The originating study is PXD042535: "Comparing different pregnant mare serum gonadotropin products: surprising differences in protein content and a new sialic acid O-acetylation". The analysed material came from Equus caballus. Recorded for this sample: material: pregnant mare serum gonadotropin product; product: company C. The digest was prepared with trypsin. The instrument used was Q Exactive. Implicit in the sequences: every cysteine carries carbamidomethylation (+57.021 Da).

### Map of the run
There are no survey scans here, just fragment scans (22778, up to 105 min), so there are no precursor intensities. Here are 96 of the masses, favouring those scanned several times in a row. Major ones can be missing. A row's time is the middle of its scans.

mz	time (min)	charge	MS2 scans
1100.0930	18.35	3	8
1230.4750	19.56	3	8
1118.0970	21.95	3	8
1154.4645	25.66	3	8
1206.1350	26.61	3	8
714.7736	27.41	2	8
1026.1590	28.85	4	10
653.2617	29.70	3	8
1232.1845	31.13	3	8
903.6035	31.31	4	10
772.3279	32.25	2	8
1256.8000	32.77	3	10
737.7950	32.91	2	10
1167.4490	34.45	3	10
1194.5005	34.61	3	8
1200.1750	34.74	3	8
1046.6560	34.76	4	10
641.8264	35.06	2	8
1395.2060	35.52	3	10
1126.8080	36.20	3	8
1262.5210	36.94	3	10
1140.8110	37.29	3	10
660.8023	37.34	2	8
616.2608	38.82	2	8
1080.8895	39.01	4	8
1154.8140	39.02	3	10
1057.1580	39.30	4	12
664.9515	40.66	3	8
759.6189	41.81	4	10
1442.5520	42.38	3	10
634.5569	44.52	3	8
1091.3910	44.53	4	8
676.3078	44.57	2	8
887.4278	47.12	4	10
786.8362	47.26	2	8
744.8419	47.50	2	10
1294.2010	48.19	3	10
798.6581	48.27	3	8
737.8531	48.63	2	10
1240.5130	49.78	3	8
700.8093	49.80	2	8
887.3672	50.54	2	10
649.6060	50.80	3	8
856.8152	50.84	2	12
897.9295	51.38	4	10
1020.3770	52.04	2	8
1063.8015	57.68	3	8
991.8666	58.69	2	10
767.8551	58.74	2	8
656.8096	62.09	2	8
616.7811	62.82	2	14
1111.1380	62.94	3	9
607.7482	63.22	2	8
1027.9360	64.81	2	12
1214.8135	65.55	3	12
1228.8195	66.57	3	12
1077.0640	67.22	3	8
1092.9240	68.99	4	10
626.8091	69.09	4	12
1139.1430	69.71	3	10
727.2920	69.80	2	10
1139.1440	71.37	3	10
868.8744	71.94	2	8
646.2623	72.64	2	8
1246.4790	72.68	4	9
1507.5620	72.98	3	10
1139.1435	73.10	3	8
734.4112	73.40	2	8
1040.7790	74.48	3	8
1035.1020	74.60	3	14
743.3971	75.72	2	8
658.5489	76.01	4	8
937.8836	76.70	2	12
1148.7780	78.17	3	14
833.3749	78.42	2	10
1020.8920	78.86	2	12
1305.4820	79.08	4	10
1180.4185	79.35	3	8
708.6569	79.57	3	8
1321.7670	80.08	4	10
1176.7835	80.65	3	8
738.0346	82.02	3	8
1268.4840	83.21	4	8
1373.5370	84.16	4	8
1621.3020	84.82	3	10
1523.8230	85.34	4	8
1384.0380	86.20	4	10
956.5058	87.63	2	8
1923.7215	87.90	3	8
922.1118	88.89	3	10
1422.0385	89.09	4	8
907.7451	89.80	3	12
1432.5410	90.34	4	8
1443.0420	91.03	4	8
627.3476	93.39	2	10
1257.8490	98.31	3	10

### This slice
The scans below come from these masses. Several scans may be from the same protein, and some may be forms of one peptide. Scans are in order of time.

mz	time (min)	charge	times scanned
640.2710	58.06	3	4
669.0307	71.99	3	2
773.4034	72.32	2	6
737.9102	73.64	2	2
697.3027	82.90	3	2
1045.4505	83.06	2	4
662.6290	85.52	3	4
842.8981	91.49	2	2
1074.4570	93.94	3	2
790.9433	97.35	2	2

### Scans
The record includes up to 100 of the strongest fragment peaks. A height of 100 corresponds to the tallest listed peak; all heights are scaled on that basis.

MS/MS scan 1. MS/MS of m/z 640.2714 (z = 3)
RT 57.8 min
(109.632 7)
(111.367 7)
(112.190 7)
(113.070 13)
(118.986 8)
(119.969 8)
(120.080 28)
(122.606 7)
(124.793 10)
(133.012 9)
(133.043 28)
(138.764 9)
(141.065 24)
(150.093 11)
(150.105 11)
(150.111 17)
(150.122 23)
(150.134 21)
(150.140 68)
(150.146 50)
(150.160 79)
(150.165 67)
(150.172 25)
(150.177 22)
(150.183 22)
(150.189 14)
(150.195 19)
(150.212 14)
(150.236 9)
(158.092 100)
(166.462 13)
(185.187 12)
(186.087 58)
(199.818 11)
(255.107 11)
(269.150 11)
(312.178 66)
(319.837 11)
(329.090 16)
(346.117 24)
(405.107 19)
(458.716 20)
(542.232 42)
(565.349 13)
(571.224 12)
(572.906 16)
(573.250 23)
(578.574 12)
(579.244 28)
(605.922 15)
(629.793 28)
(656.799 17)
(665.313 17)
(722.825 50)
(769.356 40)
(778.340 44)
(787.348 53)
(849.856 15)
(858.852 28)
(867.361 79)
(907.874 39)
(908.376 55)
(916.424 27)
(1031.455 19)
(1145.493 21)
Ranking:
- NACEDALNDFQVDDHR (secure)
Protein: Tissue factor pathway inhibitor (TFPI, A0A9L0THJ7)
Peak assignments: 120.080: imm(F), 133.043: imm(C(cam)), 158.092: a2, 186.087: b2, 312.178: y2, 329.090: b3-NH3, 346.117: b3, 405.107: int. CED, 458.716: y7 2+, 542.232: y4, 573.250: y9 2+, 578.574: y14 3+, 629.793: y10 2+, 656.799: y11-NH3 2+, 665.313: y11 2+, 722.825: y12 2+, 769.356: y6, 778.340: y13-H2O 2+, 787.348: y13 2+, 858.852: y14-NH3 2+, 867.361: y14 2+, 916.424: y7, 1031.455: y8, 1145.493: y9

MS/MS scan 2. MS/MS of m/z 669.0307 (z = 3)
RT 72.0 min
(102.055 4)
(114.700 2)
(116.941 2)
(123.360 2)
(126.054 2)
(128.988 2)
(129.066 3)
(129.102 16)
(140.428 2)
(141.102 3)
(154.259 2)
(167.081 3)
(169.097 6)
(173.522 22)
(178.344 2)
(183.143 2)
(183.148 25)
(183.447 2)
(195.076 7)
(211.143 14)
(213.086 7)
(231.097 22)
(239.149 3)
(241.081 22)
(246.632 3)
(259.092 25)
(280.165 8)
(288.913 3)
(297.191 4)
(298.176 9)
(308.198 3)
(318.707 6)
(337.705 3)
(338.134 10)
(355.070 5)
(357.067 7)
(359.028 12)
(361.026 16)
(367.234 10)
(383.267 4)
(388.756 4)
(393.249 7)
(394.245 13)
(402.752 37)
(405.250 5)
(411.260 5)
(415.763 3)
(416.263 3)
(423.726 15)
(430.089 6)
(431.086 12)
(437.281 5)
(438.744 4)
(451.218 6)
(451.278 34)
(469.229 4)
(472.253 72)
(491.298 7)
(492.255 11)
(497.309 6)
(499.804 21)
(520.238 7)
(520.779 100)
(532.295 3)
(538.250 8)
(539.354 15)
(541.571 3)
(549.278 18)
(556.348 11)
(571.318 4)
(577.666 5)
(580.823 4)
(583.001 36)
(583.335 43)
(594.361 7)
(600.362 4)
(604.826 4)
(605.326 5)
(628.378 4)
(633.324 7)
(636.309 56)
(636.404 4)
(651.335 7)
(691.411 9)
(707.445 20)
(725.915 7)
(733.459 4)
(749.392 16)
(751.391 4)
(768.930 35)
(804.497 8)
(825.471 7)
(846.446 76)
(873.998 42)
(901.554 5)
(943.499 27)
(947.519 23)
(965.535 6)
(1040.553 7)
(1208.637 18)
Ranking:
- EEPLSLKPAPPPISGPGYR (secure)
Protein: Fibrinogen beta chain (FGB, F6PH38)
Peak assignments: 102.055: a1, 141.102: int. PA-CO, 169.097: int. PA, 183.148: int. PL-CO, 211.143: int. PL, 231.097: a2, 241.081: b2-H2O, 246.632: y4 2+, 259.092: b2, 280.165: int. PLS-H2O, 297.191: int. KPA, 298.176: int. PLS, 308.198: int. PPI, 338.134: b3-H2O, 394.245: int. KPAP, 405.250: int. PPPI, 411.260: int. PLSL, 423.726: y8 2+, 438.744: b8-H2O 2+, 451.218: b4-H2O, 469.229: b4, 472.253: y9 2+, 492.255: y4, 520.779: y10 2+, 538.250: b5-H2O, 539.354: int. PLSLK, 549.278: y5, 571.318: b11-H2O 2+, 583.001: y17 3+, 583.335: y17 3+ isotope, 604.826: y12 2+, 605.326: y12 2+ isotope, 636.309: y6, 636.404: int. PLSLKP, 651.335: b6-H2O, 749.392: y7, 768.930: y15 2+, 825.471: y16 2+, 846.446: y8, 873.998: y17 2+, 943.499: y9, 947.519: b9-H2O, 965.535: b9, 1040.553: y10, 1208.637: y12

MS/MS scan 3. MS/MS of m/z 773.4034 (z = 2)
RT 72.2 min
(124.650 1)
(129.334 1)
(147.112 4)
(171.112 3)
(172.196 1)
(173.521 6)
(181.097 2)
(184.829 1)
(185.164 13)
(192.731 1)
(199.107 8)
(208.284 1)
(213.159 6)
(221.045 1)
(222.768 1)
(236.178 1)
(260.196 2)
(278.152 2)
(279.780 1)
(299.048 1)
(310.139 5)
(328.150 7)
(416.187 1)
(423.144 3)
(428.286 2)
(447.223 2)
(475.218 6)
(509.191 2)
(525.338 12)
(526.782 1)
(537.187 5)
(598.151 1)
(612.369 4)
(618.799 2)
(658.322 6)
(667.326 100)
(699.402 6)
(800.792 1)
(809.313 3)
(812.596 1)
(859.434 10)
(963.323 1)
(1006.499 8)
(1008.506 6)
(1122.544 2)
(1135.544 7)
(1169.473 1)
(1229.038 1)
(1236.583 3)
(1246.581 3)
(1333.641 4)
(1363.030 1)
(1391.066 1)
Ranking:
- LVPTEFCSSPPALK (secure)
Protein: Complement component C7 (C7, A0A9L0TLN0)
Peak assignments: 147.112: y1, 171.112: int. PT-CO, 181.097: int. PT-H2O, 185.164: a2, 199.107: int. PT, 213.159: b2, 260.196: y2, 310.139: int. PTE-H2O, 328.150: int. PTE, 428.286: y4, 475.218: int. PTEF, 525.338: y5, 612.369: y6, 618.799: y11 2+, 658.322: y12-H2O 2+, 667.326: y12 2+, 699.402: y7, 859.434: y8, 1006.499: y9, 1135.544: y10, 1236.583: y11, 1333.641: y12

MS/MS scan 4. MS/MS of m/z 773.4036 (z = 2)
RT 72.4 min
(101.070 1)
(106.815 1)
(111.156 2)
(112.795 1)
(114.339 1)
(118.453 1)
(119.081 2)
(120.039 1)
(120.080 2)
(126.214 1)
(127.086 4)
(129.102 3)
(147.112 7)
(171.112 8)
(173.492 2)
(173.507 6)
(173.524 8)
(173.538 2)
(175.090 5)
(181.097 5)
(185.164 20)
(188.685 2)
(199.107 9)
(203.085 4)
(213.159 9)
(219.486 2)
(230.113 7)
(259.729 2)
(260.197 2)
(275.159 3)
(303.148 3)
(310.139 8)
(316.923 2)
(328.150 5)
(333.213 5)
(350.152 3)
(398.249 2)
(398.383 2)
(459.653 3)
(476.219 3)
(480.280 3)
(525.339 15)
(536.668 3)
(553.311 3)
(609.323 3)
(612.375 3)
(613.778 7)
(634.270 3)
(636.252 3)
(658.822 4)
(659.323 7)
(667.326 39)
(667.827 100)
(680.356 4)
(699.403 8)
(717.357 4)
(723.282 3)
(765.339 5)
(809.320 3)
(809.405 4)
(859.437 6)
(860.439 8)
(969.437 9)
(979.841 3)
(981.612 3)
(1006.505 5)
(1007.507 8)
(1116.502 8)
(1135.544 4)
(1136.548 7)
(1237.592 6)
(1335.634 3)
The same precursor as scan 3 and at about the same time. The peaks in common include scan 3's y2, y5, y6, y7, y8, y9, y10 and y12 2+.
Ranking:
- LVPTEFCSSPPALK (secure)
Protein: Complement component C7 (C7, A0A9L0TLN0)
Peak assignments: 120.080: imm(F), 129.102: y1-H2O, 147.112: y1, 185.164: a2, 213.159: b2, 260.197: y2, 310.139: int. PTE-H2O, 328.150: int. PTE, 525.339: y5, 612.375: y6, 667.326: y12 2+, 699.403: y7, 859.437: y8, 1006.505: y9, 1135.544: y10

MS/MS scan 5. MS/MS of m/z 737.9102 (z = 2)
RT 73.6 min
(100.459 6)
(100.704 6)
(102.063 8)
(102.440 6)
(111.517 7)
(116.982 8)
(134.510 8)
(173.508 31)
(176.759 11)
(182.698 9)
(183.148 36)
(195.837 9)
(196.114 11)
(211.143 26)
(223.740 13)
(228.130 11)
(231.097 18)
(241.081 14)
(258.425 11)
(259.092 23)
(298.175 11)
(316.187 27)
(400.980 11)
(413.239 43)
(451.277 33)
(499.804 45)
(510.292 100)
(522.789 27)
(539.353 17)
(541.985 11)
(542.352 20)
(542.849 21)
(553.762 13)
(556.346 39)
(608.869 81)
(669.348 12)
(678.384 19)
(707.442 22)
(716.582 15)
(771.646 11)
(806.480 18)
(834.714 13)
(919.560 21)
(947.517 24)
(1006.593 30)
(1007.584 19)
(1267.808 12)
Relative to scan 2, the neutral mass is about 530.26 Da lighter. Shared peaks include scan 2's b2. Moved by the same mass, divided by the ion's charge: scan 2's y8 to 316.187 (y3 here), y9 to 413.239 (y4 here), y10 to 510.292 (y5 here), y12 to 678.384 (y7 here), y17 2+ to 608.869 (y12 2+ here).
Ranking:
- EEPLSLKPAPPPIS (secure)
Protein: Fibrinogen beta chain (FGB, F6PH38)
Peak assignments: 183.148: int. PL-CO, 211.143: int. PL, 231.097: a2, 241.081: b2-H2O, 259.092: b2, 298.175: y3-H2O, 316.187: y3, 413.239: y4, 451.277: y9-H2O 2+, 510.292: y5, 522.789: b10-H2O 2+, 539.353: int. PLSLK, 608.869: y12 2+, 669.348: b6, 678.384: y7, 806.480: y8, 919.560: y9, 947.517: b9-H2O, 1006.593: y10

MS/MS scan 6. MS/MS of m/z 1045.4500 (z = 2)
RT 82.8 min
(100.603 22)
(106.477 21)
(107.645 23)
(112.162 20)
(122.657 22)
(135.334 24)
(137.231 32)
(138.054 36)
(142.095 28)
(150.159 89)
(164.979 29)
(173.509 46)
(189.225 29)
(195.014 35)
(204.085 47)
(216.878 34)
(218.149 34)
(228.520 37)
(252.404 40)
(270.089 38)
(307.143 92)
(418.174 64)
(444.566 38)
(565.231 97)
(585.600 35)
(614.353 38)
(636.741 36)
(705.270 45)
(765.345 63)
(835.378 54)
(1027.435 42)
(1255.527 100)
Ranking:
- YGGCLGNLNNFDSLEECK (probable)
Protein: Tissue factor pathway inhibitor (TFPI, A0A9L0THJ7)
Peak assignments: 307.143: y2, 418.174: y3-H2O, 565.231: y4, 705.270: b7-NH3, 765.345: y6, 835.378: b8, 1027.435: y8, 1255.527: y10

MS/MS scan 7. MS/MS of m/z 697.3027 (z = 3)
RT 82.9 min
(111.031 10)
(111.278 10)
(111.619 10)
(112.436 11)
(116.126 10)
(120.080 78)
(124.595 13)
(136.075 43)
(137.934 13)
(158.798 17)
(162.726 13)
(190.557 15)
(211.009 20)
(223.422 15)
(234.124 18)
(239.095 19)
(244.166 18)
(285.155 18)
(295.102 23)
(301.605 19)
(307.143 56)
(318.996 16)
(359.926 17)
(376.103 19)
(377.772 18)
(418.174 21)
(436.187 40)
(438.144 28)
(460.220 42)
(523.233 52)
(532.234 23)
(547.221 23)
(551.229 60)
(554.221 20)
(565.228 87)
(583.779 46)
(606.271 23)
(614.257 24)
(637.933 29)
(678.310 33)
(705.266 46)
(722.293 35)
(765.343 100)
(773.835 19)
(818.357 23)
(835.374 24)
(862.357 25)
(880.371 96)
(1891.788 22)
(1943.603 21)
Same neutral mass as scan 6, at another charge and at about the same time. Shared peaks include that scan's b8, y2, y4 and y6.
Ranking:
- YGGCLGNLNNFDSLEECK (secure)
Protein: Tissue factor pathway inhibitor (TFPI, A0A9L0THJ7)
Peak assignments: 120.080: imm(F), 136.075: imm(Y), 285.155: int. LGN, 307.143: y2, 418.174: y3-H2O, 436.187: y3, 438.144: b4, 523.233: a5, 547.221: y4-H2O, 551.229: b5, 565.228: y4, 678.310: y5, 705.266: b7-NH3, 722.293: b7, 765.343: y6, 818.357: b8-NH3, 835.374: b8, 862.357: y7-H2O, 880.371: y7

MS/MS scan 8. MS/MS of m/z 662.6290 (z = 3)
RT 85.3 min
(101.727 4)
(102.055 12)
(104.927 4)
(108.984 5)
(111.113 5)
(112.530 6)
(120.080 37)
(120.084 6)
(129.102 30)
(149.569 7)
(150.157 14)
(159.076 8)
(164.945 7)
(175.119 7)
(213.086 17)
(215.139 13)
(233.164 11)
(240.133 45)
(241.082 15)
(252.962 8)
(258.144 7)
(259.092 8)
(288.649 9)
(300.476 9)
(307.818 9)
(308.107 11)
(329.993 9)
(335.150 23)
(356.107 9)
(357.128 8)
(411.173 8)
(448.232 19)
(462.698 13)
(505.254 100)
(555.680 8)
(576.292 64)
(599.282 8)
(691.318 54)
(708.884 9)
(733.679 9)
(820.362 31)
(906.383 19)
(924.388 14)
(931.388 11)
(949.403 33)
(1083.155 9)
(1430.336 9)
Ranking:
- EKPDFCFLEEDAGICR (secure)
Protein: Tissue factor pathway inhibitor (TFPI, A0A9L0THJ7)
Peak assignments: 102.055: a1, 120.080: imm(F), 175.119: y1, 213.086: int. PD, 240.133: b2-H2O, 241.082: int. EE-H2O, 258.144: b2, 259.092: int. EE, 288.649: y5 2+, 308.107: int. FC, 335.150: y2, 448.232: y3, 462.698: b7 2+, 505.254: y4, 576.292: y5, 599.282: b5-H2O, 691.318: y6, 820.362: y7, 906.383: b15 2+, 924.388: b7, 931.388: y8-H2O, 949.403: y8

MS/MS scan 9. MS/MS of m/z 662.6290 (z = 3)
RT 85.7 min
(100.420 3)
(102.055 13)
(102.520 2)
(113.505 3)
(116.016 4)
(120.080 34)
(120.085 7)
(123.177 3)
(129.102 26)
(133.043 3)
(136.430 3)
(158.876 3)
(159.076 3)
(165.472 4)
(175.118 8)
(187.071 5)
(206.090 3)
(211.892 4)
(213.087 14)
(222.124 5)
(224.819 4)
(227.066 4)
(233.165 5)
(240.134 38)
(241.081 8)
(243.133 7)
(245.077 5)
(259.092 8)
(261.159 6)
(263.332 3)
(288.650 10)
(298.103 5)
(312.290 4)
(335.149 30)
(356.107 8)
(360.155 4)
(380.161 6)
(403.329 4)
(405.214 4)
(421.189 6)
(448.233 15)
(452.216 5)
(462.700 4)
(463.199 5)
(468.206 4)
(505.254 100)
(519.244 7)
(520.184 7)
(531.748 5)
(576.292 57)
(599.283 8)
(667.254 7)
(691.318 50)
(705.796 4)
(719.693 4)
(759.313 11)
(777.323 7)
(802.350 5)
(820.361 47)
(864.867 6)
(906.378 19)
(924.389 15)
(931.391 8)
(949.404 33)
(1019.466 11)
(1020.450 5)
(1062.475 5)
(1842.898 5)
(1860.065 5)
The same precursor as scan 8 and at about the same time. The peaks in common include that scan's y2, y3, y4, y5, y5 2+, y6, y7 and y8.
Ranking:
- EKPDFCFLEEDAGICR (secure)
Protein: Tissue factor pathway inhibitor (TFPI, A0A9L0THJ7)
Peak assignments: 102.055: a1, 120.080: imm(F), 133.043: imm(C(cam)), 159.076: int. DA-CO, 175.118: y1, 187.071: int. DA, 213.087: int. PD, 227.066: int. ED-H2O, 233.165: int. FL-CO, 240.134: b2-H2O, 241.081: int. EE-H2O, 243.133: int. LE, 245.077: int. ED, 259.092: int. EE, 261.159: int. FL, 288.650: y5 2+, 335.149: y2, 360.155: int. PDF, 380.161: b6-H2O 2+, 421.189: int. CFL, 448.233: y3, 452.216: b4-H2O, 462.700: b7 2+, 505.254: y4, 519.244: b8 2+, 520.184: int. PDFC, 531.748: y9 2+, 576.292: y5, 599.283: b5-H2O, 667.254: int. PDFCF, 691.318: y6, 705.796: b11 2+, 759.313: b6-H2O, 777.323: b6, 802.350: y7-H2O, 820.361: y7, 864.867: y14 2+, 906.378: b15 2+, 924.389: b7, 931.391: y8-H2O, 949.404: y8, 1019.466: b8-H2O, 1020.450: b8-NH3

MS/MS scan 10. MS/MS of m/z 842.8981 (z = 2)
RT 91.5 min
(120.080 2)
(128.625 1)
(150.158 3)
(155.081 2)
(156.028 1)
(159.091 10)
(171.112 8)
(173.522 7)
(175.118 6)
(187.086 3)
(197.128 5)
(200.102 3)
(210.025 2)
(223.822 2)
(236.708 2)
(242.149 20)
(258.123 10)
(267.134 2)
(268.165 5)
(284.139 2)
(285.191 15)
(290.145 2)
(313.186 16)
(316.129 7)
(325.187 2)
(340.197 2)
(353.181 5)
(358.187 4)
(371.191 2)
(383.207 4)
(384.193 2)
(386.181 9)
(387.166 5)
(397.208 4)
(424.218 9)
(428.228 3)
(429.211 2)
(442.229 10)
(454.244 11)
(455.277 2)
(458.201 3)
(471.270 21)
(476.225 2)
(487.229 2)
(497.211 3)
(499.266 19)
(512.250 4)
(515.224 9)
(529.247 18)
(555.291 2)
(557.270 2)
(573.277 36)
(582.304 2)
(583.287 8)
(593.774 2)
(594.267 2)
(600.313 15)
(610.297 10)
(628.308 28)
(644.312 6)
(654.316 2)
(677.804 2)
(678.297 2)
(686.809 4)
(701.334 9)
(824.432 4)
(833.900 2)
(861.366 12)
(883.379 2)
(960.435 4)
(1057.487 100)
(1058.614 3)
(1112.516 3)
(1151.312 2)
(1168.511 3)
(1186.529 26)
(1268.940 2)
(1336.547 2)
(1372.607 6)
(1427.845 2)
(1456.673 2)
Ranking:
- LGAAWEPVCGAPWDR (secure)
Protein: T-cell differentiation antigen CD6 (CD6, A0A9L0RGZ9)
Peak assignments: 159.091: imm(W), 171.112: b2, 175.118: y1, 197.128: int. PV, 200.102: int. GAA, 242.149: b3, 258.123: int. AW, 284.139: int. PW, 285.191: a4, 290.145: y2, 313.186: b4, 316.129: int. WE, 386.181: int. GAAW, 387.166: int. AWE, 458.201: int. AAWE, 471.270: a5, 476.225: y3, 499.266: b5, 512.250: int. WEPV, 529.247: y9 2+, 573.277: y4, 593.774: y10 2+, 600.313: a6, 610.297: b6-H2O, 628.308: b6, 644.312: y5, 677.804: y11-H2O 2+, 678.297: y11-NH3 2+, 686.809: y11 2+, 701.334: y6, 824.432: b8, 833.900: precursor-H2O 2+, 861.366: y7, 960.435: y8, 1057.487: y9, 1112.516: b11, 1168.511: y10-H2O, 1186.529: y10, 1372.607: y11

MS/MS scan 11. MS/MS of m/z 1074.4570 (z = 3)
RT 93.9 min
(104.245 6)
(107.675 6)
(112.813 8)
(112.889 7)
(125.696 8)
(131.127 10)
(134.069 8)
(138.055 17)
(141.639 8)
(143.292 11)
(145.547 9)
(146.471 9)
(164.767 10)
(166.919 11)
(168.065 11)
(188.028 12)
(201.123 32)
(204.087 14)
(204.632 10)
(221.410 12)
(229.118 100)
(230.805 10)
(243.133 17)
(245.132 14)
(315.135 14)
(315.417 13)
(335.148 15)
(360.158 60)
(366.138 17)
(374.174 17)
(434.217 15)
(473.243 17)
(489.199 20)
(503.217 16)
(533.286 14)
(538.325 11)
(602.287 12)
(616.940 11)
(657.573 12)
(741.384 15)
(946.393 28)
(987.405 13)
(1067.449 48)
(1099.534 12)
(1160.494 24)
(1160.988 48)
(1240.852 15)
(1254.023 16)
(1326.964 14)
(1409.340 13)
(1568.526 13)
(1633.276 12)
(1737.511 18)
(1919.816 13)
Ranking:
- VEMLEDGQWGSVCDDTWDLEDAHVVCR (probable)
Protein: T-cell differentiation antigen CD6 (CD6, A0A9L0RGZ9)
Peak assignments: 201.123: a2, 229.118: b2, 335.148: y2, 360.158: b3, 374.174: int. EML, 434.217: y3, 473.243: b4, 489.199: int. MLED, 503.217: int. EMLE, 533.286: y4, 602.287: b5, 741.384: y6, 1067.449: y18 2+, 1160.494: y19 2+, 1160.988: y19 2+ isotope

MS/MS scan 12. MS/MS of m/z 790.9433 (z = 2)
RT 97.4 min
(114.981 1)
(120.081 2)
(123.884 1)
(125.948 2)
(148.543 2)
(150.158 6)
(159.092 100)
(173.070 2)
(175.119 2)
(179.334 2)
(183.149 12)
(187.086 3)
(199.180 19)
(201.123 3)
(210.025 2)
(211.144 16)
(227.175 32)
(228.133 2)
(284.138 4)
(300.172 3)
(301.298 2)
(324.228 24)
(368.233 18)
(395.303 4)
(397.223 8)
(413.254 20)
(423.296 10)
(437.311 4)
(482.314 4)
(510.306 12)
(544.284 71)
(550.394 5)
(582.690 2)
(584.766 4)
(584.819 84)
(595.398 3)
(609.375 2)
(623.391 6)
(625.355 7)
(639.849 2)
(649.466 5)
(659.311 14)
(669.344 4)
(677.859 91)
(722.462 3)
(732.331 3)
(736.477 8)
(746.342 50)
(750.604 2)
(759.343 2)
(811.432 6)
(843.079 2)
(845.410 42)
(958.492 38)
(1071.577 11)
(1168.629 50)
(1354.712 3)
Ranking:
- ILWPLLVSDPSGQR (secure)
Protein: Tissue factor pathway inhibitor (TFPI, A0A9L0THJ7)
Peak assignments: 159.092: imm(W), 175.119: y1, 183.149: int. PL-CO, 199.180: a2, 211.144: int. PL, 227.175: b2, 284.138: int. WP, 300.172: int. LW, 324.228: int. PLL, 397.223: int. LWP, 413.254: b3, 423.296: int. PLLV, 482.314: a4, 510.306: b4, 544.284: y5, 584.819: y11 2+, 595.398: a5, 623.391: b5, 625.355: int. PLLVSD, 659.311: y6, 669.344: y12-NH3 2+, 677.859: y12 2+, 736.477: b6, 746.342: y7, 845.410: y8, 958.492: y9, 1071.577: y10, 1168.629: y11, 1354.712: y12

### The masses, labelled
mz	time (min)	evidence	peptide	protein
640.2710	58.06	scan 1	NACEDALNDFQVDDHR	TFPI
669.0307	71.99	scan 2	EEPLSLKPAPPPISGPGYR	FGB
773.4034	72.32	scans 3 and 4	LVPTEFCSSPPALK	Complement component C7 (A0A9L0TLN0)
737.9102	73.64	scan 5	EEPLSLKPAPPPIS	FGB
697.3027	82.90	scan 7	YGGCLGNLNNFDSLEECK	TFPI
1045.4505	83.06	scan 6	YGGCLGNLNNFDSLEECK	TFPI
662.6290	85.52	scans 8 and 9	EKPDFCFLEEDAGICR	TFPI
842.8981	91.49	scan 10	LGAAWEPVCGAPWDR	CD6
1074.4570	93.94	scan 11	VEMLEDGQWGSVCDDTWDLEDAHVVCR	CD6
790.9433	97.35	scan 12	ILWPLLVSDPSGQR	TFPI

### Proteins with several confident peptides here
- Scans 1, 6, 7, 8, 9 and 12: 4 peptides of Tissue factor pathway inhibitor (TFPI, A0A9L0THJ7). These scans cover residues 122-137, 157-190 and 257-270 of its 275 residues.
- Scans 2 and 5: 2 peptides of Fibrinogen beta chain (FGB, F6PH38). These scans cover residues 58-76 of its 495 residues.
- Scans 10 and 11: 2 peptides of T-cell differentiation antigen CD6 (CD6, A0A9L0RGZ9). These scans cover residues 71-85 and 183-209 of its 678 residues.